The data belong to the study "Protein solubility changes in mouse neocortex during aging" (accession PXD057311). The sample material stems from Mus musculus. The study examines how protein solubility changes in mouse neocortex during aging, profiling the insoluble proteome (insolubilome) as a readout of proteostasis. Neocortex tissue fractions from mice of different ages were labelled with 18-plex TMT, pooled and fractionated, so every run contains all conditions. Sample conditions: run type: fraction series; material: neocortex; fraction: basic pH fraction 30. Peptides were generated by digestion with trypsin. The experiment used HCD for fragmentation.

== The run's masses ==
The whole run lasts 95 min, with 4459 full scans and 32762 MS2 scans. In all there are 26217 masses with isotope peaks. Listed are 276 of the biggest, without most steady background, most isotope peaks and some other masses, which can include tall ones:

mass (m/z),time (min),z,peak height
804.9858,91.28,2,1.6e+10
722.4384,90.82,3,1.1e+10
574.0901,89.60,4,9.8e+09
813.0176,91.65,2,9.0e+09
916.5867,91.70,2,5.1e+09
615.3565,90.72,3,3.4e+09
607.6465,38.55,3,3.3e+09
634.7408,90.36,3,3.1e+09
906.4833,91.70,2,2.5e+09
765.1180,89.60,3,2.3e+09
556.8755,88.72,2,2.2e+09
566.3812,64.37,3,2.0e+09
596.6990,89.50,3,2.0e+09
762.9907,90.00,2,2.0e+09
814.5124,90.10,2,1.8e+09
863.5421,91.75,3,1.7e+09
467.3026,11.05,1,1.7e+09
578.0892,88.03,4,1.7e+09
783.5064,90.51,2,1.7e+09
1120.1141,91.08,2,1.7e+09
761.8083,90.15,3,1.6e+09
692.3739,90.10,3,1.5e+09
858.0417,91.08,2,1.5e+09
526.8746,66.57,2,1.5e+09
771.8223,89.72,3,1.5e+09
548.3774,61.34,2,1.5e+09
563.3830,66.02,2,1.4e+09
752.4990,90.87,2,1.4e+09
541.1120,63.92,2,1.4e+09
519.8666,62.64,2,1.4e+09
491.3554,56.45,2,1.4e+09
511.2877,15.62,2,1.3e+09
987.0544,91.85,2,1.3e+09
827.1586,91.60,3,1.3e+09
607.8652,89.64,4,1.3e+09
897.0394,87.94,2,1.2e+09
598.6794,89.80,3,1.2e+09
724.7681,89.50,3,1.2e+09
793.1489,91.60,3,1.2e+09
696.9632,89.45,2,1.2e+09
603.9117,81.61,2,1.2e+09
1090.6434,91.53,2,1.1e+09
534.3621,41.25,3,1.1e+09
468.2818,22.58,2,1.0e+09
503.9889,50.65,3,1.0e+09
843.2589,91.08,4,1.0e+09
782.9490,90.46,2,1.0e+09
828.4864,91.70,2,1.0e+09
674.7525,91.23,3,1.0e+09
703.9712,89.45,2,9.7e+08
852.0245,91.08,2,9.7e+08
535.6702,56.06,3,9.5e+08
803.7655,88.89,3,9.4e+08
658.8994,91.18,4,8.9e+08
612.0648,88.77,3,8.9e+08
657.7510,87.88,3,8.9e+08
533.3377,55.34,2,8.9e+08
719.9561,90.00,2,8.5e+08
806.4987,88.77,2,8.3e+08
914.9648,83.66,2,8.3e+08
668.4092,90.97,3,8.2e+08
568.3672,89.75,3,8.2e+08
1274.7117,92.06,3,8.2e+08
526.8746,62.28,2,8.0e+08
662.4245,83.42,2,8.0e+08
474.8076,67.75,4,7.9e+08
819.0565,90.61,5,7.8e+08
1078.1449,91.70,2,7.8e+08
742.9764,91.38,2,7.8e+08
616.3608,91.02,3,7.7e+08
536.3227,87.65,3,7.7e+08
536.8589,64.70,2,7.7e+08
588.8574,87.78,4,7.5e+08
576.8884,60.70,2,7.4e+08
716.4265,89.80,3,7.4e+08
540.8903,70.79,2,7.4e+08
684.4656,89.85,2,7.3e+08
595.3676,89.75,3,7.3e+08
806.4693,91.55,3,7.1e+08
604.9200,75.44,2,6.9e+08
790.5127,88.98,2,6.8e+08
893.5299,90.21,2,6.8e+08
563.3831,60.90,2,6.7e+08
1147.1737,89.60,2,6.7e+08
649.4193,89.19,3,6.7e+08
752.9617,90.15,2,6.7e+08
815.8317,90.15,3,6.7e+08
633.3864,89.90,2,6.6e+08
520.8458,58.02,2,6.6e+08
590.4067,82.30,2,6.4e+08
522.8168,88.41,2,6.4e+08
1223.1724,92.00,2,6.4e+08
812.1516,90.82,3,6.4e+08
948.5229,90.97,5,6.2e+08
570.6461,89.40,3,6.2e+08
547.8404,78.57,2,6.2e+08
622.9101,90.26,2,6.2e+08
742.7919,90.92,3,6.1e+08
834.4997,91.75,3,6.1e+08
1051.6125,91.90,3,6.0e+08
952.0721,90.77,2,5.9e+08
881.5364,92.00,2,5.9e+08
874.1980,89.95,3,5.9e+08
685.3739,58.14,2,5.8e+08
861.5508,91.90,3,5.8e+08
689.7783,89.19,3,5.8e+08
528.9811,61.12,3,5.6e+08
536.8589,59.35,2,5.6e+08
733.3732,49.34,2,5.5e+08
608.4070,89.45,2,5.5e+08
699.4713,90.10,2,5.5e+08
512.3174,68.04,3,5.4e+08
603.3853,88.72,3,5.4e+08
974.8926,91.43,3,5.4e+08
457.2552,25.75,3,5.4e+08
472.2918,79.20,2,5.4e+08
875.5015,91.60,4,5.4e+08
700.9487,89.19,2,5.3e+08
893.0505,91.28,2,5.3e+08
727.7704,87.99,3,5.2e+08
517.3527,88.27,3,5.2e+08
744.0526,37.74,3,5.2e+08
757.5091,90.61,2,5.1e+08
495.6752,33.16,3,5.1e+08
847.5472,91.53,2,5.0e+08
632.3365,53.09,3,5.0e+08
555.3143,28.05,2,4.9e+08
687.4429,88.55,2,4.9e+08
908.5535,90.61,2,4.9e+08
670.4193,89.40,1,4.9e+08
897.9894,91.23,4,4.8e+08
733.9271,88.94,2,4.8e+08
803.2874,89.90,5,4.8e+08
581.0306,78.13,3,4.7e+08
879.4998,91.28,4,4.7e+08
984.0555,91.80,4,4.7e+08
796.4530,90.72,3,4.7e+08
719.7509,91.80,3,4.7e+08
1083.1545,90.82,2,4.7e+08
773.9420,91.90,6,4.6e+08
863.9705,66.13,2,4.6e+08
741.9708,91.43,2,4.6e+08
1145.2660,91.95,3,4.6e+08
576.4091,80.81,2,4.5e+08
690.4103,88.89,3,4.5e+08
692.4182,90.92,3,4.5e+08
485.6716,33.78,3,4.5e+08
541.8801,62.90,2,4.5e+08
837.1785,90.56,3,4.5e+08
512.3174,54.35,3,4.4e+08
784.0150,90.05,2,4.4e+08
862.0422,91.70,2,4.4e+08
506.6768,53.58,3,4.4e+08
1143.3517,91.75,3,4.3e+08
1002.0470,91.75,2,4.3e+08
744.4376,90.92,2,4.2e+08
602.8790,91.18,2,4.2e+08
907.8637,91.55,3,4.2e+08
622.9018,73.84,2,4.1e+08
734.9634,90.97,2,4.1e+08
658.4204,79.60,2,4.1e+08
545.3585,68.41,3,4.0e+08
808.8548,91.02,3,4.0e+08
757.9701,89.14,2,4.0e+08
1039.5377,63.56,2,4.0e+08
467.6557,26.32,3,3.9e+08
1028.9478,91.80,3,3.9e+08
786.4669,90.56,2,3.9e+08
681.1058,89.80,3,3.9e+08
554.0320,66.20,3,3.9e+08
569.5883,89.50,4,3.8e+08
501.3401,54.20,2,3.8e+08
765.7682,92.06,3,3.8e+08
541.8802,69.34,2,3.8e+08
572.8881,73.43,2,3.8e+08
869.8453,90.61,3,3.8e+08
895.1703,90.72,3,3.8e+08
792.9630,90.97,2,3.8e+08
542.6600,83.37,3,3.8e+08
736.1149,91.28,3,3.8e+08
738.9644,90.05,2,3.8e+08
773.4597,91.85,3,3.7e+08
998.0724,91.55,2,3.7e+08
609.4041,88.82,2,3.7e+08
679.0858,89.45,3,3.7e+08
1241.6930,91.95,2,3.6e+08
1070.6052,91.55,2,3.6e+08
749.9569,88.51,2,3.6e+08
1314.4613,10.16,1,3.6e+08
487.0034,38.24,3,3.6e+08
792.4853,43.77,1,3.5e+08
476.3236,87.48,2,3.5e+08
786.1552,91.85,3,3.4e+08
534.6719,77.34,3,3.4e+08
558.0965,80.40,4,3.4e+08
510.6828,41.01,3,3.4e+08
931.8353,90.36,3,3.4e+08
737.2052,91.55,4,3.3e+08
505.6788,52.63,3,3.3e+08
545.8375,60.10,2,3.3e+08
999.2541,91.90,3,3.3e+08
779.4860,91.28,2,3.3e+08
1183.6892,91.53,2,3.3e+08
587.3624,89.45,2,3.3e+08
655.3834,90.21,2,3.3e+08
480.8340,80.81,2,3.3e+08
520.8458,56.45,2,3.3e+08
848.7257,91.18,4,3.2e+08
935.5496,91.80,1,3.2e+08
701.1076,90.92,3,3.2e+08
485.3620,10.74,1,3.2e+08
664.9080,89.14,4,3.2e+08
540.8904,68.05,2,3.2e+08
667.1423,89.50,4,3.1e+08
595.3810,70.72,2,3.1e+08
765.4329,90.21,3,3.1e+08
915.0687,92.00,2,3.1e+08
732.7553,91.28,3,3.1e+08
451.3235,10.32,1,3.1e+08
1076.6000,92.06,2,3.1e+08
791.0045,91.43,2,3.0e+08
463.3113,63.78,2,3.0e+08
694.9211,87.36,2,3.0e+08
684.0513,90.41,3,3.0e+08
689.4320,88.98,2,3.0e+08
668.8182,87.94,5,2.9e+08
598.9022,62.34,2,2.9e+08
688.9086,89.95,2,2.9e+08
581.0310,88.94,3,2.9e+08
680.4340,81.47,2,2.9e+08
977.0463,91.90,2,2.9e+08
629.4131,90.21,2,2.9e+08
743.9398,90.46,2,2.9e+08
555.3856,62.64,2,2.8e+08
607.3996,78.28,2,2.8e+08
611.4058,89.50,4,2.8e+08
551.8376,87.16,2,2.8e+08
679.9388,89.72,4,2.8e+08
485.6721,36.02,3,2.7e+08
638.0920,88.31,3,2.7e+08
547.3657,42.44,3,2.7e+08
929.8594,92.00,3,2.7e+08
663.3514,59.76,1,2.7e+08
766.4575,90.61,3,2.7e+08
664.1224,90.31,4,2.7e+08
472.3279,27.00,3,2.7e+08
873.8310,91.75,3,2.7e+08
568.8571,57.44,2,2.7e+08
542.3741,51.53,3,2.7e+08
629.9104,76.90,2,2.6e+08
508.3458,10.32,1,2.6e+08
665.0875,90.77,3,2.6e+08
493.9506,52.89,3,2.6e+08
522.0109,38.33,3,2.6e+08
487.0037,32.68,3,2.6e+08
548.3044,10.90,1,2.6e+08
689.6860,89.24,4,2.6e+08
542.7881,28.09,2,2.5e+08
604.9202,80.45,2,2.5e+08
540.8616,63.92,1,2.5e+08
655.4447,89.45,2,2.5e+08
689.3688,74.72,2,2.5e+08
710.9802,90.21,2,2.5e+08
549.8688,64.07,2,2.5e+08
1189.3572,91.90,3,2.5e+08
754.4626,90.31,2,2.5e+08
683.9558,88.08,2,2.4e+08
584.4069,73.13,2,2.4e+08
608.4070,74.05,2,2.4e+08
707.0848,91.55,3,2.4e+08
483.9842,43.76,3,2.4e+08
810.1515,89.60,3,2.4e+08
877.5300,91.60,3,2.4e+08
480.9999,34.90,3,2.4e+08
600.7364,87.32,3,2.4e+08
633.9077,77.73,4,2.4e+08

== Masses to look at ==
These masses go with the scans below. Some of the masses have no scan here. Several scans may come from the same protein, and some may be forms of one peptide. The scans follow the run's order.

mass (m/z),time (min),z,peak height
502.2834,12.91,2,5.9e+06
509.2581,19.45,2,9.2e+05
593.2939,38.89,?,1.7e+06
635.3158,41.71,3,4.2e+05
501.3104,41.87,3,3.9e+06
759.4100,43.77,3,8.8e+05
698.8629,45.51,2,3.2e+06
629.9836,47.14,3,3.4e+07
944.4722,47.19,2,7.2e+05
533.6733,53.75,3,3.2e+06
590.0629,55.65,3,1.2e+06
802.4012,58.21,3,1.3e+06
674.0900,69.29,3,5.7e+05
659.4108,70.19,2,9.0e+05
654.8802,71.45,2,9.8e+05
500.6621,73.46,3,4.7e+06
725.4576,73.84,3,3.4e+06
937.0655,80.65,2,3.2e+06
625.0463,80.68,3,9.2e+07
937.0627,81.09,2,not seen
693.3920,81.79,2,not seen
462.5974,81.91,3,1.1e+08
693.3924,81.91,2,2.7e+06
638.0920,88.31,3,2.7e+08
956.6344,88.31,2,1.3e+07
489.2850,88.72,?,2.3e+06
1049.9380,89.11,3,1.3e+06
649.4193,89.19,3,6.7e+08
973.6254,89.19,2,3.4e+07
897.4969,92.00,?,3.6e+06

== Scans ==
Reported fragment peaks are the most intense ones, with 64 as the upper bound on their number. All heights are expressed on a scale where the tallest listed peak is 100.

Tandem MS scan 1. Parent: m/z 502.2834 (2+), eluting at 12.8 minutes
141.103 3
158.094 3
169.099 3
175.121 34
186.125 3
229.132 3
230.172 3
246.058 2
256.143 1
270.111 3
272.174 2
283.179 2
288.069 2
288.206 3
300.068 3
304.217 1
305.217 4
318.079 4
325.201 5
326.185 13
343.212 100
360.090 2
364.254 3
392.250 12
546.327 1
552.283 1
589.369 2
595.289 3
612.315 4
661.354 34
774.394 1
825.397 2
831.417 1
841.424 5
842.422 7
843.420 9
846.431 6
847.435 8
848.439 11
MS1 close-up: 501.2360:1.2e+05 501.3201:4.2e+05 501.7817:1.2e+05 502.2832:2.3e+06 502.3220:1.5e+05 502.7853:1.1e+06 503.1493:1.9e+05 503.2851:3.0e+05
Peptide candidates:
- (+304.21)-SPGDPAR, speculative
Marked peaks: [(343.212, "y3"), (661.354, "b4"), (175.121, "y1"), (326.185, "y3-NH3"), (392.250, "b1"), (325.201, "y3-H2O"), (305.217, "tag ion"), (612.315, "y6"), (169.099, "internal PA"), (595.289, "y6-NH3"), (270.111, "internal PGD"), (158.094, "y1-NH3"), (229.132, "y2-NH3"), (141.103, "internal PA-CO"), (364.254, "a1"), (546.327, "b3")]

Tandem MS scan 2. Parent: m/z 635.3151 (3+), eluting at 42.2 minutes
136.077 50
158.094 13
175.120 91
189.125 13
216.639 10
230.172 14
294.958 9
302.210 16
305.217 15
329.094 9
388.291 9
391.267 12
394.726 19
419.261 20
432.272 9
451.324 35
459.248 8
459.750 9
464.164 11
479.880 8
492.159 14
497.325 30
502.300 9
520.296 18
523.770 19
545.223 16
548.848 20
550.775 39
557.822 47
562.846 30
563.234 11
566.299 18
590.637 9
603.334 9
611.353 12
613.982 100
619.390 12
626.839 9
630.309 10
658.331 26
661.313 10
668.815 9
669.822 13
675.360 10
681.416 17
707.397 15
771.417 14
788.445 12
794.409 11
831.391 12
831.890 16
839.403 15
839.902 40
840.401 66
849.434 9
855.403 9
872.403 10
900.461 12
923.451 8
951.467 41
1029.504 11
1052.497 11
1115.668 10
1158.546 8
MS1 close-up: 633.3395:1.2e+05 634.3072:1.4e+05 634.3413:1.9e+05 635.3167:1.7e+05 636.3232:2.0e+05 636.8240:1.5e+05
Peptide candidates:
- (+304.21)-NM(+15.99)YEEEINETRR, firm
Marked peaks: [(613.982, "p-CH4SO^3"), (175.120, "y1"), (840.401, "b4-H2O"), (136.077, "immonium Y"), (658.331, "y5-NH3"), (419.261, "b1"), (394.726, "y6^2"), (523.770, "y8^2"), (566.299, "b2"), (305.217, "tag ion"), (771.417, "y6-NH3"), (158.094, "y1-NH3"), (669.822, "y10^2"), (391.267, "a1"), (900.461, "y7-NH3"), (788.445, "y6"), (1029.504, "y8-NH3"), (794.409, "b4-CH4SO"), (1052.497, "b6-CH4SO"), (661.313, "y10-NH3^2"), (216.639, "y3^2"), (675.360, "y5"), (502.300, "b2-CH4SO"), (432.272, "y3"), (459.750, "y7^2 M+1"), (1158.546, "y9-NH3"), (923.451, "b5-CH4SO"), (459.248, "y7^2")]

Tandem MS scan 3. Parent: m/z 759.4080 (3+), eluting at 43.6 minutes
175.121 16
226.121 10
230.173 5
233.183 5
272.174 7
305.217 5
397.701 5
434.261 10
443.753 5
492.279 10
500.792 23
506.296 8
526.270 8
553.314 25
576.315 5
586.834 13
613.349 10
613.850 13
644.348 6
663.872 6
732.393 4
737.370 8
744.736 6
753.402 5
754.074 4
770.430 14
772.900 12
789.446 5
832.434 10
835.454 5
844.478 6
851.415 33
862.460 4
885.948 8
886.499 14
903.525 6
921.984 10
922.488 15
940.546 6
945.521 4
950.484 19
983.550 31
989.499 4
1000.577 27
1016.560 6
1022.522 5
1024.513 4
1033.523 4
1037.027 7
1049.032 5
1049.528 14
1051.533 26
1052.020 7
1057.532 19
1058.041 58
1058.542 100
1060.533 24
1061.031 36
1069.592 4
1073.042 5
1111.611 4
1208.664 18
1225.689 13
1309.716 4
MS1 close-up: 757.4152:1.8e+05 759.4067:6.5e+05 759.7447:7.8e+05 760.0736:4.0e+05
Peptide candidates:
- (+304.21)-ESSEGGVTPQPPPRPPSPR, firm
Marked peaks: [(851.415, "b6"), (983.550, "y9-NH3"), (1000.577, "y9"), (1051.533, "b8"), (553.314, "y5"), (500.792, "y9^2"), (950.484, "b7"), (1208.664, "y11-NH3"), (175.121, "y1"), (922.488, "a7"), (770.430, "y15^2"), (886.499, "y8-NH3"), (1225.689, "y11"), (613.850, "y11^2 M+1"), (613.349, "y11^2"), (434.261, "b1"), (921.984, "y18^2"), (226.121, "internal PQ"), (492.279, "y9-NH3^2"), (737.370, "b4"), (272.174, "y2"), (663.872, "y12^2"), (903.525, "y8"), (789.446, "y7-NH3"), (443.753, "y8-NH3^2"), (753.402, "p-H2O^3"), (305.217, "tag ion"), (1309.716, "y12-NH3"), (1111.611, "y10-NH3"), (1033.523, "b8-H2O"), (862.460, "b14^2")]
Likely also present: (+304.21)-SNPEGAEDRALGAQASVGSR, 3+, precursor 759.40. Ions: b2 506.296, y6 576.315, b4 732.393, y9 832.434, y10 945.521, b7 989.499, y11 1016.560

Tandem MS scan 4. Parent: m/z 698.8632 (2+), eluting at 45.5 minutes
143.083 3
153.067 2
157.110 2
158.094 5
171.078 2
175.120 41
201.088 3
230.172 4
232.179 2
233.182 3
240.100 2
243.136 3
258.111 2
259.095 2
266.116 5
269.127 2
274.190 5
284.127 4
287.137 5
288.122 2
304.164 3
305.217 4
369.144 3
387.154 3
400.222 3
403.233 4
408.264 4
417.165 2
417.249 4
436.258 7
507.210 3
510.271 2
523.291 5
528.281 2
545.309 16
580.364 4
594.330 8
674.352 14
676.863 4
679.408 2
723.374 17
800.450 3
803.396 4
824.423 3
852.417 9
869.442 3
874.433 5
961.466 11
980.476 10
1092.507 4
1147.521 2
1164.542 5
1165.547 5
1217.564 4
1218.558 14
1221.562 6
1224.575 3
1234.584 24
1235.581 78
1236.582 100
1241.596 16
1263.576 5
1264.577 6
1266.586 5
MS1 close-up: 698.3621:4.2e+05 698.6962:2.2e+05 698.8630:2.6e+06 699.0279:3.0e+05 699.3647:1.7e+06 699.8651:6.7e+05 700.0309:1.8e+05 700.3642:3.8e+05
Peptide candidates:
- (+304.21)-MSAEEQLER, firm
Marked peaks: [(175.120, "y1"), (723.374, "b4"), (545.309, "y4"), (674.352, "y5"), (961.466, "y8"), (980.476, "b6"), (852.417, "b5"), (594.330, "b3"), (436.258, "b1"), (523.291, "b2"), (158.094, "y1-NH3"), (874.433, "y7"), (287.137, "y2-NH3"), (305.217, "tag ion"), (408.264, "a1"), (417.249, "y3"), (803.396, "y6"), (304.164, "y2"), (369.144, "internal EEQ-H2O"), (387.154, "internal EEQ"), (400.222, "y3-NH3"), (824.423, "a5"), (157.110, "y1-H2O"), (417.165, "internal SAEE"), (528.281, "y4-NH3"), (288.122, "internal SAE")]

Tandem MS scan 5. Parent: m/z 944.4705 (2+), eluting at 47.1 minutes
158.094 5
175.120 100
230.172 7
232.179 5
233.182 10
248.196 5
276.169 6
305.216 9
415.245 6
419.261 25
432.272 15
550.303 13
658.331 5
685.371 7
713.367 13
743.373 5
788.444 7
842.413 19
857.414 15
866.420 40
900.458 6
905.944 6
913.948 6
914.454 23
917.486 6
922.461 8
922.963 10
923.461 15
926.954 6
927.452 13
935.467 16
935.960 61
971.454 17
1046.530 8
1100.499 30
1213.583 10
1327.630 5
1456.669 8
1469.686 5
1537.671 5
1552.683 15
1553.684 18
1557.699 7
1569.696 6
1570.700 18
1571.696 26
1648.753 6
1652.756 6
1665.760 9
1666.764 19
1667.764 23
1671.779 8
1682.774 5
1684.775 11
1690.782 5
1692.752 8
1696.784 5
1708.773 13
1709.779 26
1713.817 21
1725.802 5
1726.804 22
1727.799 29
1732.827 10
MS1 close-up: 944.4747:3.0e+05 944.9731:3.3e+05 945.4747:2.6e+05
Against scan 2, this peptide measures about 16.00 Da lighter. Shared peaks include that scan's b1, y1, y3 and y6. Shifted by that mass: that scan's b2 to 550.303.
Peptide candidates:
- (+304.21)-NMYEEEINETRR, firm
Marked peaks: [(175.120, "y1"), (935.960, "p-NH3^2"), (1100.499, "b6"), (419.261, "b1"), (1713.817, "b11"), (842.413, "b4"), (971.454, "b5"), (935.467, "p-H2O^2"), (857.414, "b11^2"), (432.272, "y3"), (713.367, "b3"), (550.303, "b2"), (1213.583, "b7"), (305.216, "tag ion"), (1046.530, "y8"), (1456.669, "b9"), (788.444, "y6"), (685.371, "a3"), (917.486, "y7"), (415.245, "y3-NH3"), (900.458, "y7-NH3"), (158.094, "y1-NH3"), (1327.630, "b8"), (1469.686, "y11"), (1696.784, "b11-NH3"), (658.331, "y5-NH3")]

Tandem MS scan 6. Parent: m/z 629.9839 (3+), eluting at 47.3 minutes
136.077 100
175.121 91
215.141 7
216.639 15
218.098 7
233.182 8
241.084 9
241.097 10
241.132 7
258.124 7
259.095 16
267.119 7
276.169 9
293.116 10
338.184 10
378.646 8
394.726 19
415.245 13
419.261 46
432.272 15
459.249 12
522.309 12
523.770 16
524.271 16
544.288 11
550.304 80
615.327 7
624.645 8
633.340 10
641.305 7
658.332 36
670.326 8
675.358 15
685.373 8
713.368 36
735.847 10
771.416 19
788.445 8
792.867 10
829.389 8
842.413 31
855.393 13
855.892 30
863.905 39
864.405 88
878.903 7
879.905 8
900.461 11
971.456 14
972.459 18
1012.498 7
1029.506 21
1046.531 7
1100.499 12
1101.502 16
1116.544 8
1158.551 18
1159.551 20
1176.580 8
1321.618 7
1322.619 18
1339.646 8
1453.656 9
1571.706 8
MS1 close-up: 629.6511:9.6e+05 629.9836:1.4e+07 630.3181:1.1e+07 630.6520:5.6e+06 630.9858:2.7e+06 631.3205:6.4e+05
Same neutral mass as scan 5, at another charge and at about the same time. Shared peaks include scan 5's b3, b4, b5, b6, y1, y3, y6 and y8.
Peptide candidates:
- (+304.21)-NMYEEEINETRR, firm
Marked peaks: [(136.077, "immonium Y"), (175.121, "y1"), (550.304, "b2"), (419.261, "b1"), (713.368, "b3"), (658.332, "y5-NH3"), (842.413, "b4"), (1029.506, "y8-NH3"), (1159.551, "y9-NH3 M+1"), (394.726, "y6^2"), (771.416, "y6-NH3"), (1158.551, "y9-NH3"), (524.271, "y8^2 M+1"), (259.095, "internal EE"), (523.770, "y8^2"), (1101.502, "b6 M+1"), (432.272, "y3"), (216.639, "y3^2"), (675.358, "y5"), (971.456, "b5"), (415.245, "y3-NH3"), (459.249, "y7^2"), (522.309, "a2"), (1100.499, "b6"), (544.288, "y4-NH3"), (900.461, "y7-NH3"), (338.184, "y5^2"), (293.116, "internal YE"), (241.084, "internal EE-H2O"), (788.445, "y6"), (685.373, "a3"), (1321.618, "y10-NH3"), (1046.531, "y8")]

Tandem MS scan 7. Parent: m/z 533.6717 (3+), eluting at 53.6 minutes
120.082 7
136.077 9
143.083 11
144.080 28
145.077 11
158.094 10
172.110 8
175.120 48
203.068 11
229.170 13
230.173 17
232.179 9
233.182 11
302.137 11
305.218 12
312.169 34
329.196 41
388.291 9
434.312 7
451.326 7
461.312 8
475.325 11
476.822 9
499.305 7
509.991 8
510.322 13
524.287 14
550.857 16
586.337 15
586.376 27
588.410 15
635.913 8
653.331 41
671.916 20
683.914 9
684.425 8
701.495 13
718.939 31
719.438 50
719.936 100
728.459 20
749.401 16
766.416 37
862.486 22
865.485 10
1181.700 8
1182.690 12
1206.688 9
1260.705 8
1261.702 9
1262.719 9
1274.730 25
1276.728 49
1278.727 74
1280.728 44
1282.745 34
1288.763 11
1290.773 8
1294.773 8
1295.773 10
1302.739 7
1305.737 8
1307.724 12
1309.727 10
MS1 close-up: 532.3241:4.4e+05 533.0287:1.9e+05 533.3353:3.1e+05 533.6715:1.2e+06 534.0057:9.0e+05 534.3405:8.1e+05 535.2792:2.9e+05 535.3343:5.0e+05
Peptide candidates:
- (+304.21)-K(+304.21)LYSAVPGR, firm
Marked peaks: [(175.120, "y1"), (329.196, "y3"), (312.169, "y3-NH3"), (586.376, "b5^2"), (862.486, "y8"), (550.857, "b4^2"), (749.401, "y7"), (586.337, "y6"), (305.218, "tag ion"), (158.094, "y1-NH3"), (136.077, "immonium Y"), (635.913, "b6^2"), (499.305, "y5")]

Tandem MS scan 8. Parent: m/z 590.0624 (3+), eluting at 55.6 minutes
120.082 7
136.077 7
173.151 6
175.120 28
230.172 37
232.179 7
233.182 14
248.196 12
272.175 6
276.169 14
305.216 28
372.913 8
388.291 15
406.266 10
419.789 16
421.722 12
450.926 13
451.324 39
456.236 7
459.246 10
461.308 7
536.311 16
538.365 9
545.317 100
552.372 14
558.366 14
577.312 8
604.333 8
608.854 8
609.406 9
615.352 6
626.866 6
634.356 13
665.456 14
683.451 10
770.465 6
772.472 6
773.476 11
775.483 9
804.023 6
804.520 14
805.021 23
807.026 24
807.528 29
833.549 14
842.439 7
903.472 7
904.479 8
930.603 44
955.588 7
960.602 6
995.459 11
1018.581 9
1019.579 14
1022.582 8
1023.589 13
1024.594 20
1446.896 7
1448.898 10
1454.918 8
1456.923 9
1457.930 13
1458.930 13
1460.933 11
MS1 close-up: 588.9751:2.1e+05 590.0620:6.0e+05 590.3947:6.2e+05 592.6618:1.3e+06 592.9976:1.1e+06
Peptide candidates:
- (+304.21)-TK(+304.21)PPALTK(+304.21), firm
Marked peaks: [(930.603, "y6"), (451.324, "y1"), (305.216, "tag ion"), (419.789, "b2^2"), (665.456, "y3"), (833.549, "y5"), (552.372, "y2"), (406.266, "b1")]

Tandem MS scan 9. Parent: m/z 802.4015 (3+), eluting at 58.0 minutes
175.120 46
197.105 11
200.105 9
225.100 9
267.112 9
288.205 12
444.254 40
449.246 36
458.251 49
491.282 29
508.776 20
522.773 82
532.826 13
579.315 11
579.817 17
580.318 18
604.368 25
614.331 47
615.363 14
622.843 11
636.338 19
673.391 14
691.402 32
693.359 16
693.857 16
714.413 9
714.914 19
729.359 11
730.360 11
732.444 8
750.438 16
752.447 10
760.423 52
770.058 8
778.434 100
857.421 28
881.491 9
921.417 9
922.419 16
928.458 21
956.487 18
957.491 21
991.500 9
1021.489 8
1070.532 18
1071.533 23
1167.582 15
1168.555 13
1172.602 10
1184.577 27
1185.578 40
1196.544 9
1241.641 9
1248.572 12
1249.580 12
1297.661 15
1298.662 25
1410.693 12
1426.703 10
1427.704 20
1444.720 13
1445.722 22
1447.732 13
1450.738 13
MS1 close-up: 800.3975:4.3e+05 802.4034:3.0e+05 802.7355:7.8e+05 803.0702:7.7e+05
Peptide candidates:
- (+304.21)-GEISSHELNNVQDNEM(+15.99)LR, firm
Marked peaks: [(778.434, "b5"), (522.773, "b7^2"), (760.423, "b5-H2O"), (458.251, "b6^2"), (614.331, "y5-CH4SO"), (175.120, "y1"), (449.246, "b6-H2O^2"), (691.402, "b4"), (491.282, "b2"), (857.421, "y7-CH4SO"), (1184.577, "y10-CH4SO"), (604.368, "b3"), (1071.533, "y9-CH4SO M+1"), (957.491, "y8-CH4SO M+1"), (636.338, "b9^2"), (1070.532, "y9-CH4SO"), (956.487, "y8-CH4SO"), (750.438, "a5"), (693.857, "b10^2 M+1"), (693.359, "b10^2"), (1297.661, "y11-CH4SO"), (673.391, "b4-H2O"), (1249.580, "y10 M+1"), (1248.572, "y10"), (288.205, "y2"), (197.105, "internal SH-CO"), (729.359, "y6-CH4SO"), (579.315, "b8^2"), (1426.703, "y12-CH4SO"), (267.112, "internal HE"), (225.100, "internal SH"), (921.417, "y7")]

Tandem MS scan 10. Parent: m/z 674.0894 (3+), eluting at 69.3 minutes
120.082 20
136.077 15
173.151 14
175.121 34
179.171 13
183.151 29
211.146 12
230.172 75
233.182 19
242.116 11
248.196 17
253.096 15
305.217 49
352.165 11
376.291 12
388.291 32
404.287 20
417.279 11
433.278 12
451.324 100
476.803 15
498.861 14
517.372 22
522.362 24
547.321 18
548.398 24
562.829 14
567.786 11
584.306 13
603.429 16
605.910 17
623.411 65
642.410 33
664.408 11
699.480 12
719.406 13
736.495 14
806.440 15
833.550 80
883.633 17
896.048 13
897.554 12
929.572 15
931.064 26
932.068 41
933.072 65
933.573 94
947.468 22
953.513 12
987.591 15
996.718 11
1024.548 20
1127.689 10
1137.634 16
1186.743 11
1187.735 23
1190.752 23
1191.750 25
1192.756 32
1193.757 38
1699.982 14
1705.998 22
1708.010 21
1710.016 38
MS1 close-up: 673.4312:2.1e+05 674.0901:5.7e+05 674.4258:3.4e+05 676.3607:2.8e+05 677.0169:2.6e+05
Peptide candidates:
- (+304.21)-GGQTASFALK(+304.21)K(+304.21), firm
Marked peaks: [(451.324, "y1"), (305.217, "tag ion"), (120.082, "immonium F"), (1024.548, "b8"), (547.321, "b3"), (883.633, "y2"), (1137.634, "b9"), (806.440, "b6"), (498.861, "y3^2"), (719.406, "b5"), (953.513, "b7"), (996.718, "y3")]

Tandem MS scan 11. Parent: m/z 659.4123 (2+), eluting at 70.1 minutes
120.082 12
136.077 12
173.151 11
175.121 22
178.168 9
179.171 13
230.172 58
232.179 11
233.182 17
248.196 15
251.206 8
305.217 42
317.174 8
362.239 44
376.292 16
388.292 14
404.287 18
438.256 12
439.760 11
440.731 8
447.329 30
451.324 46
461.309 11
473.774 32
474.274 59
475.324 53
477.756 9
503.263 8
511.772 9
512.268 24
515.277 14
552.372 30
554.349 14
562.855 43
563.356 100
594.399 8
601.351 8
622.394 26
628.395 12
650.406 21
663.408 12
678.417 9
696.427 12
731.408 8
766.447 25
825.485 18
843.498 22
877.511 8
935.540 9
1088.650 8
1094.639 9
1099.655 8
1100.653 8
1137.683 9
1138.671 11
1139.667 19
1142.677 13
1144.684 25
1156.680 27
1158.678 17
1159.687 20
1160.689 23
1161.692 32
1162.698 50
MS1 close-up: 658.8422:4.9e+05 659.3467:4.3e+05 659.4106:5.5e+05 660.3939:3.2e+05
Peptide candidates: no confident match

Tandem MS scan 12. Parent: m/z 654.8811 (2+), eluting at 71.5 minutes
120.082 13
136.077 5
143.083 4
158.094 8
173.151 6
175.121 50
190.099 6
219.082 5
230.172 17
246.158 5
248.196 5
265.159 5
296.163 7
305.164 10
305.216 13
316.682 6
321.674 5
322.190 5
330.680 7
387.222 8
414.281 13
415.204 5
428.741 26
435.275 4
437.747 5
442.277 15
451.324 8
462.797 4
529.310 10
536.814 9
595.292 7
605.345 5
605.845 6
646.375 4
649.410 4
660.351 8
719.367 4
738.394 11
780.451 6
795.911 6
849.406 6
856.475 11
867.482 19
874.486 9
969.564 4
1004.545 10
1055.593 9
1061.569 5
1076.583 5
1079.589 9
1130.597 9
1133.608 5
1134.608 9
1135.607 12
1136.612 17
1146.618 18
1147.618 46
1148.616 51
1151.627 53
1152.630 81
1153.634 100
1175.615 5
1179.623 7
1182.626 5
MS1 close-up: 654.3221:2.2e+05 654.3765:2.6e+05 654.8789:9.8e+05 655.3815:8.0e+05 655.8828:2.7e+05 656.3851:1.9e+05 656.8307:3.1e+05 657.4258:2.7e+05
Peptide candidates:
- (+304.21)-HSMLTIFR, firm
Marked peaks: [(175.121, "y1"), (428.741, "b5-H2O^2"), (867.482, "y7"), (442.277, "b1"), (414.281, "a1"), (305.216, "tag ion"), (120.082, "immonium F"), (856.475, "b5-H2O"), (529.310, "b2"), (305.164, "y2-NH3"), (874.486, "b5"), (158.094, "y1-NH3"), (660.351, "b3"), (387.222, "b4^2"), (780.451, "y6"), (322.190, "y2"), (437.747, "b5^2"), (435.275, "y3"), (649.410, "y5"), (969.564, "b6-H2O")]

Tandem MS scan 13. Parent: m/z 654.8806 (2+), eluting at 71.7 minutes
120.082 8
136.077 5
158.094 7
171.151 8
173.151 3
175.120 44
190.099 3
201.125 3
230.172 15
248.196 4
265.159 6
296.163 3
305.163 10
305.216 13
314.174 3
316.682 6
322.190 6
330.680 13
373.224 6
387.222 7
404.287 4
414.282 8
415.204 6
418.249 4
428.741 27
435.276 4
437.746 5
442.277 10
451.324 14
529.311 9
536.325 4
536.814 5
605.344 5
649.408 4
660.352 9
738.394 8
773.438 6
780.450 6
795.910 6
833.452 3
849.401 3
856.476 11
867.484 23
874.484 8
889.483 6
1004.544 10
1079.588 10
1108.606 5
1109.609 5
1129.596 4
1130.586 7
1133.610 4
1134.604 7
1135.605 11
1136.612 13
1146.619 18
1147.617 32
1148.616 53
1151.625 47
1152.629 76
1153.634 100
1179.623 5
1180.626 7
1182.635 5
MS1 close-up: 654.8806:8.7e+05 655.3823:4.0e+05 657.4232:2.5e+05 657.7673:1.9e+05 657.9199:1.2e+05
The same precursor as scan 12 and at about the same time. Shared peaks include that scan's b5, b5^2, y1, y2, y3, y5, y6 and y7.
Peptide candidates:
- (+304.21)-HSMLTIFR, firm
Marked peaks: [(175.120, "y1"), (428.741, "b5-H2O^2"), (867.484, "y7"), (305.216, "tag ion"), (856.476, "b5-H2O"), (442.277, "b1"), (305.163, "y2-NH3"), (660.352, "b3"), (529.311, "b2"), (874.484, "b5"), (120.082, "immonium F"), (414.282, "a1"), (158.094, "y1-NH3"), (387.222, "b4^2"), (773.438, "b4"), (322.190, "y2"), (780.450, "y6"), (437.746, "b5^2"), (649.408, "y5"), (435.276, "y3"), (418.249, "y3-NH3"), (536.325, "y4")]

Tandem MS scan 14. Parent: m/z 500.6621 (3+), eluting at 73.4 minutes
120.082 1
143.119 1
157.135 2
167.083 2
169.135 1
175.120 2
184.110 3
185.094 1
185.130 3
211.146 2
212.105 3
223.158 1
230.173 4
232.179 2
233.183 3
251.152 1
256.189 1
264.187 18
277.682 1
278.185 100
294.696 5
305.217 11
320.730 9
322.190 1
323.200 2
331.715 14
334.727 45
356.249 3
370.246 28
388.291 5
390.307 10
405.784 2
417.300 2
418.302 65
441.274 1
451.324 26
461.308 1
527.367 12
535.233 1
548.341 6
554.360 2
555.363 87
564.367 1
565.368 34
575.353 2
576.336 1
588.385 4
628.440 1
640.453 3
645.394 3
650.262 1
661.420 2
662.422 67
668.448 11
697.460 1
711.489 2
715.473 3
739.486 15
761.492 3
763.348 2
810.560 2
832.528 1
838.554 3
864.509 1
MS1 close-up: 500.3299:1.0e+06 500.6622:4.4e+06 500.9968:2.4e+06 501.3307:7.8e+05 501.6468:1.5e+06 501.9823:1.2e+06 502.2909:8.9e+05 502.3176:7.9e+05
Peptide candidates:
- (+304.21)-LHLAVPNK(+304.21), firm
Marked peaks: [(278.185, "b2^2"), (555.363, "b2"), (662.422, "y3"), (418.302, "b1"), (334.727, "b3^2"), (565.368, "y2"), (370.246, "b4^2"), (451.324, "y1"), (739.486, "b4"), (331.715, "y3^2"), (527.367, "a2"), (668.448, "b3"), (305.217, "tag ion"), (390.307, "a1"), (548.341, "y2-NH3"), (640.453, "a3"), (838.554, "b5"), (212.105, "internal PN"), (761.492, "y4"), (184.110, "internal PN-CO"), (185.130, "internal LA"), (645.394, "y3-NH3"), (323.200, "y3-NH3^2"), (711.489, "a4"), (157.135, "internal LA-CO"), (810.560, "a5"), (223.158, "internal HL-CO"), (322.190, "internal HLA"), (832.528, "y5"), (251.152, "internal HL")]

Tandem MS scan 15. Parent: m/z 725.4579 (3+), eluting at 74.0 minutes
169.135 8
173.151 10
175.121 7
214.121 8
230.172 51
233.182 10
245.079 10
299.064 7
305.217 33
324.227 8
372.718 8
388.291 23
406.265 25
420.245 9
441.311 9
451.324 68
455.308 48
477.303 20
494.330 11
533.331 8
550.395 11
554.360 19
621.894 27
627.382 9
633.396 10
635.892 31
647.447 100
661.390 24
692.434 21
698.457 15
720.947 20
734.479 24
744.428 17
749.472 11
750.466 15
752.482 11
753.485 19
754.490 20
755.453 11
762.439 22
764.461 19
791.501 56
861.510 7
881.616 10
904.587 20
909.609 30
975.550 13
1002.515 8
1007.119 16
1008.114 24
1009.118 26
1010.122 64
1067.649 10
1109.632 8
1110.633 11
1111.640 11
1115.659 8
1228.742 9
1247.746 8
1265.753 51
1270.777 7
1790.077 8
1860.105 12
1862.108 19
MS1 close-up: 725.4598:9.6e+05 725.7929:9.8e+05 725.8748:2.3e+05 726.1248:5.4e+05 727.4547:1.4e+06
Peptide candidates:
- (+304.21)-TAK(+304.21)PTYLGSPVK(+304.21), firm
Marked peaks: [(647.447, "y3"), (451.324, "y1"), (791.501, "y5"), (1265.753, "y9"), (455.308, "b3^2"), (305.217, "tag ion"), (635.892, "b6^2"), (909.609, "b3"), (406.265, "b1"), (734.479, "y4"), (692.434, "b7^2"), (904.587, "y6"), (477.303, "b2"), (720.947, "b8^2"), (554.360, "b5^2"), (764.461, "b9^2"), (550.395, "y2"), (755.453, "b9-H2O^2"), (1067.649, "y7"), (881.616, "a3"), (627.382, "b6-NH3^2"), (324.227, "y3^2"), (1247.746, "y9-H2O"), (1270.777, "b6")]

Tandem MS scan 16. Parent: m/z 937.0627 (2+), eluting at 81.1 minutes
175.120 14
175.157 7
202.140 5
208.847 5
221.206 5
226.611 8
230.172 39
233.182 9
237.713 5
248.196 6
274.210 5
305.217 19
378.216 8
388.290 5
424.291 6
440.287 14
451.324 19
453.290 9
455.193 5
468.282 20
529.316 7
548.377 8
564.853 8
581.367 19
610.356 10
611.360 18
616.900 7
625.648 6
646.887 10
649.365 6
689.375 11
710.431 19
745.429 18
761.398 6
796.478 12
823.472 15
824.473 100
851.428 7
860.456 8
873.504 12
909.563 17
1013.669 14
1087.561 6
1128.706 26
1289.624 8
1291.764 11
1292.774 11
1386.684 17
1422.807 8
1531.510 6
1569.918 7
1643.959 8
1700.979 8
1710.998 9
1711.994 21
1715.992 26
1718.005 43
Peptide candidates:
- (+304.21)-YIK(+304.21)DYMK(+304.21), firm
Marked peaks: [(1128.706, "b4"), (468.282, "b1"), (581.367, "b2"), (305.217, "tag ion"), (451.324, "y1"), (745.429, "y3"), (440.287, "a1"), (1013.669, "b3"), (1292.774, "y5"), (1291.764, "b5"), (646.887, "y5^2"), (1422.807, "b6"), (860.456, "y4"), (564.853, "b4^2")]

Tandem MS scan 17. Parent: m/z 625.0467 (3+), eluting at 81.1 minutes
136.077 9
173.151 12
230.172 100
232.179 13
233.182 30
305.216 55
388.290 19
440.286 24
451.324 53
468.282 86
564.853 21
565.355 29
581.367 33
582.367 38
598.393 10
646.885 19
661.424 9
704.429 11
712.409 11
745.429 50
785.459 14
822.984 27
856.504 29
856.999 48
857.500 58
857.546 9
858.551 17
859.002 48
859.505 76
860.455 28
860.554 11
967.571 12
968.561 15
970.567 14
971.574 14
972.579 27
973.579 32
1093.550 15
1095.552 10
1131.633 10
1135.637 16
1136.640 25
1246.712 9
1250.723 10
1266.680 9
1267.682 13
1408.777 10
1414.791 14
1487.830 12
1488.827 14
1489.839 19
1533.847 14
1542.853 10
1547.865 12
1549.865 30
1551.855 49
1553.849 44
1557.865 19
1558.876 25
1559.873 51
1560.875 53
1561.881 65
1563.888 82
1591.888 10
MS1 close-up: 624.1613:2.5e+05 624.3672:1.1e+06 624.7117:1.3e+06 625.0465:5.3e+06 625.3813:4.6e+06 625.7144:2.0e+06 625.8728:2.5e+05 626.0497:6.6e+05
The same neutral mass as scan 16, in a different charge state and at about the same time. The peaks in common include that scan's b1, b2, b4^2, y1, y3, y4 and y5^2.
Peptide candidates:
- (+304.21)-YIK(+304.21)DYMK(+304.21), firm
Marked peaks: [(468.282, "b1"), (305.216, "tag ion"), (451.324, "y1"), (745.429, "y3"), (582.367, "y2"), (581.367, "b2"), (860.455, "y4"), (440.286, "a1"), (564.853, "b4^2"), (646.885, "y5^2"), (136.077, "immonium Y"), (661.424, "internal IK(+304.21)D")]

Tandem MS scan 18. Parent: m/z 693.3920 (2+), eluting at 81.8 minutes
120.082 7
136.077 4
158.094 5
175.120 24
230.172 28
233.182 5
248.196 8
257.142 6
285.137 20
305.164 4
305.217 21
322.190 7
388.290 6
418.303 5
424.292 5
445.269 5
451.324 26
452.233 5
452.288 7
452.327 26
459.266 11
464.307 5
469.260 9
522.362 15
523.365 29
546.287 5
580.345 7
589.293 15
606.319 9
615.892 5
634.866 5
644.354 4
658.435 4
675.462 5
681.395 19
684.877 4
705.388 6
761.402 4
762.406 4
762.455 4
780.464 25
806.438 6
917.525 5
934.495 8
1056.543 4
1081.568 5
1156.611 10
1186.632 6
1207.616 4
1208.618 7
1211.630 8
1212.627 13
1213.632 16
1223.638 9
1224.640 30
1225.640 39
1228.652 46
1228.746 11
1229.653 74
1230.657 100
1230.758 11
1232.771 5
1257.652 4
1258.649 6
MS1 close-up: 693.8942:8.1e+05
Peptide candidates:
- (+304.21)-FQTVHFFR, firm
Marked peaks: [(780.464, "b4"), (175.120, "y1"), (305.217, "tag ion"), (681.395, "b3"), (589.293, "y4-NH3"), (459.266, "b5^2"), (606.319, "y4"), (469.260, "y3"), (934.495, "y7"), (452.288, "b1"), (322.190, "y2"), (580.345, "b2"), (120.082, "immonium F"), (806.438, "y6"), (705.388, "y5"), (424.292, "a1"), (452.233, "y3-NH3"), (917.525, "b5"), (158.094, "y1-NH3"), (684.877, "p-NH3^2"), (762.455, "b4-H2O"), (305.164, "y2-NH3")]

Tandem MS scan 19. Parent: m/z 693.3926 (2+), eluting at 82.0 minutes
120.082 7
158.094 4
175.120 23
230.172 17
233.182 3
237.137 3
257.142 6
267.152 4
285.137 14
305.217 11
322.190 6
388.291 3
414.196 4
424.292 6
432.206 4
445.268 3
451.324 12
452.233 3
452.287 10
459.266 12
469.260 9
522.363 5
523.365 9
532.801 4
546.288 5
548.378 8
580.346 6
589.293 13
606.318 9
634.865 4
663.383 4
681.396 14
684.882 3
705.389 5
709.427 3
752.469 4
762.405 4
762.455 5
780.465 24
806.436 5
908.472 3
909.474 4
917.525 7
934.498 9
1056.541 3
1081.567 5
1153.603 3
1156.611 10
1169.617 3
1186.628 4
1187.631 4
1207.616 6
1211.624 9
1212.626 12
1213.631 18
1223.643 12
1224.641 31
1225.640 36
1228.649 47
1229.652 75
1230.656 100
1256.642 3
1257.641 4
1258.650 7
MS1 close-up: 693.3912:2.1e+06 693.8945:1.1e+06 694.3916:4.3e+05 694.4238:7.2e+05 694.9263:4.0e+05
Same precursor as scan 18 and at about the same time. Recurring here: scan 18's b5^2, y1, y2, y3, y4, y5, y6 and y7.
Peptide candidates:
- (+304.21)-FQTVHFFR, firm
Marked peaks: [(780.465, "b4"), (175.120, "y1"), (681.396, "b3"), (589.293, "y4-NH3"), (459.266, "b5^2"), (305.217, "tag ion"), (452.287, "b1"), (606.318, "y4"), (934.498, "y7"), (469.260, "y3"), (120.082, "immonium F"), (917.525, "b5"), (322.190, "y2"), (424.292, "a1"), (580.346, "b2"), (705.389, "y5"), (762.455, "b4-H2O"), (806.436, "y6"), (752.469, "a4"), (532.801, "b6^2"), (663.383, "b3-H2O"), (158.094, "y1-NH3"), (432.206, "internal HFF"), (452.233, "y3-NH3"), (684.882, "p-NH3^2")]

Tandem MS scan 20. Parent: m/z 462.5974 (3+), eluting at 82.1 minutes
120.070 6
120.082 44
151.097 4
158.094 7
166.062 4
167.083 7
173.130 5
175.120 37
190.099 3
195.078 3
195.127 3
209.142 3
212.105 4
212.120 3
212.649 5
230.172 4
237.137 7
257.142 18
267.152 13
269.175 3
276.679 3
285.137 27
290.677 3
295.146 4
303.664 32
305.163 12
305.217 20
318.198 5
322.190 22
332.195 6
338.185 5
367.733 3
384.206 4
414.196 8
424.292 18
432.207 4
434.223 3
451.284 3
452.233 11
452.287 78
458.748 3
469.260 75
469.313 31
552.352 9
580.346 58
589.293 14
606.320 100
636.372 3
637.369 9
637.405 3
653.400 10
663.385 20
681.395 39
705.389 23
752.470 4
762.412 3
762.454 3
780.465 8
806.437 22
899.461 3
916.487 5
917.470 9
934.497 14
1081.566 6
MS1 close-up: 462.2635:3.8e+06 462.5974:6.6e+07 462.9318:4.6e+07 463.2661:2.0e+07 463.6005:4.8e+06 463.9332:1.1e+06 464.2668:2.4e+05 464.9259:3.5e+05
Same neutral mass as scan 19, at another charge and at about the same time. Recurring here: that scan's b4, y1, y2, y3, y4, y5, y6 and y7.
Peptide candidates:
- (+304.21)-FQTVHFFR, firm
Marked peaks: [(606.320, "y4"), (452.287, "b1"), (469.260, "y3"), (580.346, "b2"), (120.082, "immonium F"), (681.395, "b3"), (175.120, "y1"), (303.664, "y4^2"), (285.137, "internal HF"), (705.389, "y5"), (322.190, "y2"), (806.437, "y6"), (663.385, "b3-H2O"), (305.217, "tag ion"), (424.292, "a1"), (257.142, "internal HF-CO"), (934.497, "y7"), (589.293, "y4-NH3"), (267.152, "internal FF-CO"), (305.163, "y2-NH3"), (452.233, "y3-NH3"), (653.400, "a3"), (552.352, "a2"), (917.470, "y7-NH3"), (780.465, "b4"), (158.094, "y1-NH3"), (237.137, "internal VH"), (338.185, "internal TVH"), (916.487, "y7-H2O"), (295.146, "internal FF"), (384.206, "internal VHF"), (432.207, "internal HFF"), (752.470, "a4"), (762.454, "b4-H2O"), (209.142, "internal VH-CO"), (458.748, "y7-H2O^2")]

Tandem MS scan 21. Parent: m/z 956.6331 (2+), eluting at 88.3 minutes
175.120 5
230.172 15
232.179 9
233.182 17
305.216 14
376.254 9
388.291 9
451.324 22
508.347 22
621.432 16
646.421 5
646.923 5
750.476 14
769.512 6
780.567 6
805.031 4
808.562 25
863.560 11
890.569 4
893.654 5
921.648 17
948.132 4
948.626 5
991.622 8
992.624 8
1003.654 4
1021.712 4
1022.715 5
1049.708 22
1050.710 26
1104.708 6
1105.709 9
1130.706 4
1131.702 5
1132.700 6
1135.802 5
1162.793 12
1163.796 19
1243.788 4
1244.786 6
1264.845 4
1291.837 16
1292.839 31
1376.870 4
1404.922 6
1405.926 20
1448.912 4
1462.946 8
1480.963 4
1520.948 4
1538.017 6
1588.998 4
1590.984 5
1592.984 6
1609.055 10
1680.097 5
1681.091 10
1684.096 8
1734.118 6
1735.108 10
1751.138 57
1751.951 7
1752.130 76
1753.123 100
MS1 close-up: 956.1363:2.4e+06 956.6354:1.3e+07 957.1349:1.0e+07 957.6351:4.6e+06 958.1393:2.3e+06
Peptide candidates:
- (+304.21)-AK(+304.21)LQIELGK(+304.21), firm
Marked peaks: [(1050.710, "b4 M+1"), (808.562, "b2"), (1049.708, "b4"), (451.324, "y1"), (508.347, "y2"), (921.648, "b3"), (621.432, "y3"), (1291.837, "b6"), (305.216, "tag ion"), (750.476, "y4"), (1162.793, "b5"), (863.560, "y5"), (376.254, "b1"), (992.624, "y6 M+1"), (991.622, "y6"), (1104.708, "y7"), (1404.922, "b7"), (780.567, "a2"), (646.923, "b6^2 M+1"), (1022.715, "a4 M+1"), (893.654, "a3"), (646.421, "b6^2"), (1021.712, "a4")]

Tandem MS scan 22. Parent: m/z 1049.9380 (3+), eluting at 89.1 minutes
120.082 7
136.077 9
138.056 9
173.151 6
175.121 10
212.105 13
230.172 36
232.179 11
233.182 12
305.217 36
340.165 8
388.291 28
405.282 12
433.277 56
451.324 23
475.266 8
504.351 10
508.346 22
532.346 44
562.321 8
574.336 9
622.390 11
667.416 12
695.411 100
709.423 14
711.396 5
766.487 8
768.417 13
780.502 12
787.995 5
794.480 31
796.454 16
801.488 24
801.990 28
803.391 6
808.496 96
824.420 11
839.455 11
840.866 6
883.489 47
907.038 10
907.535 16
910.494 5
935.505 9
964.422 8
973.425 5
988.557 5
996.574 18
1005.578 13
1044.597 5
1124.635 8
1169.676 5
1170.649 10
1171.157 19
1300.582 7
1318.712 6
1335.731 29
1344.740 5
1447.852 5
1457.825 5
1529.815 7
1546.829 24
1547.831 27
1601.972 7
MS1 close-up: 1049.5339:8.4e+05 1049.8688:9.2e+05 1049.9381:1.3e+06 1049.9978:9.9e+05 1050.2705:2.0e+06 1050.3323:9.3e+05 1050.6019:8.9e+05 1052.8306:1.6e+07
Peptide candidates:
- (+304.21)-QVYIPTYK(+304.21)PNPNQISSSNGK(+304.21), firm
Marked peaks: [(695.411, "b3"), (808.496, "b4"), (433.277, "b1"), (883.489, "y6"), (532.346, "b2"), (305.217, "tag ion"), (794.480, "internal PTYK(+304.21)"), (1335.731, "y10"), (801.990, "b8^2 M+1"), (1547.831, "y12 M+1"), (1546.829, "y12"), (801.488, "b8^2"), (451.324, "y1"), (508.346, "y2"), (1171.157, "y16^2 M+1"), (996.574, "y7"), (796.454, "y5"), (907.535, "b10^2 M+1"), (709.423, "y4"), (1005.578, "internal PTYK(+304.21)PN"), (212.105, "internal PN"), (780.502, "a4"), (405.282, "a1"), (667.416, "a3"), (622.390, "y3"), (1170.649, "y16^2"), (504.351, "a2"), (907.038, "b10^2"), (136.077, "immonium Y"), (340.165, "internal PNQ"), (1124.635, "y8"), (1601.972, "b8"), (1529.815, "y12-NH3"), (1318.712, "y10-NH3")]

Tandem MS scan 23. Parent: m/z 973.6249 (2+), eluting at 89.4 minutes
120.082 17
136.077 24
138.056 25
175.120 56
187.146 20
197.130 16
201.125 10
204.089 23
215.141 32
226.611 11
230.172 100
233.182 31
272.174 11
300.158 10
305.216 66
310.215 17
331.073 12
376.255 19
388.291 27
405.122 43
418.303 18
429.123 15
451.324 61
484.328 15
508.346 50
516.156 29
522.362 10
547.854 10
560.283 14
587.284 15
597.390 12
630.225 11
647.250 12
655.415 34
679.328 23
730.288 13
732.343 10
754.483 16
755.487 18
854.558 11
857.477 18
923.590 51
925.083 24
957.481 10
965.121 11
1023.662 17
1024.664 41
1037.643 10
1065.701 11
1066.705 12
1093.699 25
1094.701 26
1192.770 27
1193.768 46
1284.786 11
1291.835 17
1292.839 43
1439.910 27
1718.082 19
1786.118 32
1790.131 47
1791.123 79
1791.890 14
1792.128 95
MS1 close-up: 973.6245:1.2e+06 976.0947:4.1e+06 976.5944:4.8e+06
Peptide candidates:
- (+304.21)-AK(+304.21)DGLVVFGK(+304.21), firm
Marked peaks: [(305.216, "tag ion"), (451.324, "y1"), (923.590, "b3"), (508.346, "y2"), (655.415, "y3"), (1192.770, "b6"), (1094.701, "b5 M+1"), (1093.699, "b5"), (376.255, "b1"), (1291.835, "b7"), (1023.662, "y7"), (120.082, "immonium F"), (754.483, "y4"), (1066.705, "a5 M+1"), (1065.701, "a5")]

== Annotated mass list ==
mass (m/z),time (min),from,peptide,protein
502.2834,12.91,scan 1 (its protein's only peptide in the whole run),(+304.21)-SPGDPAR (only a guess),"Tppp, if the peptide is right (rests on one peptide)"
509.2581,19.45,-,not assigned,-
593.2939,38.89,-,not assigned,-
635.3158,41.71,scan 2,(+304.21)-NM(+15.99)YEEEINETRR,Lmnb1
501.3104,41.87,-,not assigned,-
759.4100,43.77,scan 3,(+304.21)-ESSEGGVTPQPPPRPPSPR,Shank1
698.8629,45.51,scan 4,(+304.21)-MSAEEQLER,Plekha7 (or a close relative)
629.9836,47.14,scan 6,(+304.21)-NMYEEEINETRR,Lmnb1
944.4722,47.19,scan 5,(+304.21)-NMYEEEINETRR,Lmnb1
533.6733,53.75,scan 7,(+304.21)-K(+304.21)LYSAVPGR,Shank1 (or a close relative)
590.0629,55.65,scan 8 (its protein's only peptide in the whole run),(+304.21)-TK(+304.21)PPALTK(+304.21),Ino80d (rests on one peptide)
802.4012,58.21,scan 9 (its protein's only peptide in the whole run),(+304.21)-GEISSHELNNVQDNEM(+15.99)LR,Slc9a6 (rests on one peptide)
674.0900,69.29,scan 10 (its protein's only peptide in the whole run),(+304.21)-GGQTASFALK(+304.21)K(+304.21),Gtpbp1 (rests on one peptide)
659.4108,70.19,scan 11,not assigned,-
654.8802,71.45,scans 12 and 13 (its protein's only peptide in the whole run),(+304.21)-HSMLTIFR,Agpat1 (rests on one peptide)
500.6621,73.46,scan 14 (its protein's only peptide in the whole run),(+304.21)-LHLAVPNK(+304.21),Gtpbp4 (rests on one peptide)
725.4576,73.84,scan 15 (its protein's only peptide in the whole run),(+304.21)-TAK(+304.21)PTYLGSPVK(+304.21),Map7d2 (rests on one peptide)
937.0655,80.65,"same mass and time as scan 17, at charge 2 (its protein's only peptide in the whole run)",(+304.21)-YIK(+304.21)DYMK(+304.21),Tpt1 (rests on one peptide)
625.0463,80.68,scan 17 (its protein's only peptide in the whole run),(+304.21)-YIK(+304.21)DYMK(+304.21),Tpt1 (rests on one peptide)
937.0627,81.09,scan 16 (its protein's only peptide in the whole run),(+304.21)-YIK(+304.21)DYMK(+304.21),Tpt1 (rests on one peptide)
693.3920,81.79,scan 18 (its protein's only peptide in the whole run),(+304.21)-FQTVHFFR,Glod4 (rests on one peptide)
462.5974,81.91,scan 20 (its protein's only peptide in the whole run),(+304.21)-FQTVHFFR,Glod4 (rests on one peptide)
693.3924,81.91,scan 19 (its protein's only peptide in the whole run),(+304.21)-FQTVHFFR,Glod4 (rests on one peptide)
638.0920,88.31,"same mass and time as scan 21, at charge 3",(+304.21)-AK(+304.21)LQIELGK(+304.21),Lmnb1
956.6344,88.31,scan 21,(+304.21)-AK(+304.21)LQIELGK(+304.21),Lmnb1
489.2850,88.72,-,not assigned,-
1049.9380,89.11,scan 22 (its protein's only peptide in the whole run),(+304.21)-QVYIPTYK(+304.21)PNPNQISSSNGK(+304.21),Mta3 (rests on one peptide)
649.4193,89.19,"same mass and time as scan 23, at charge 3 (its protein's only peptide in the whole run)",(+304.21)-AK(+304.21)DGLVVFGK(+304.21),Scrn1 (rests on one peptide)
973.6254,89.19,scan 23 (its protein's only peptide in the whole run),(+304.21)-AK(+304.21)DGLVVFGK(+304.21),Scrn1 (rests on one peptide)
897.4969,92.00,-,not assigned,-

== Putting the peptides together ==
- Scans 2, 5, 6 and 21: 2 peptides of Lamin-B1 (Lmnb1, P14733). These scans cover residues 102-110 and 211-222 of its 588 residues.
- Scans 3 and 7: 2 peptides of SH3 and multiple ankyrin repeat domains protein 1 (Shank1, D3YZU1). These scans cover residues 549-557 and 1370-1388 of its 2167 residues. 1 of the peptides could also come from a close relative.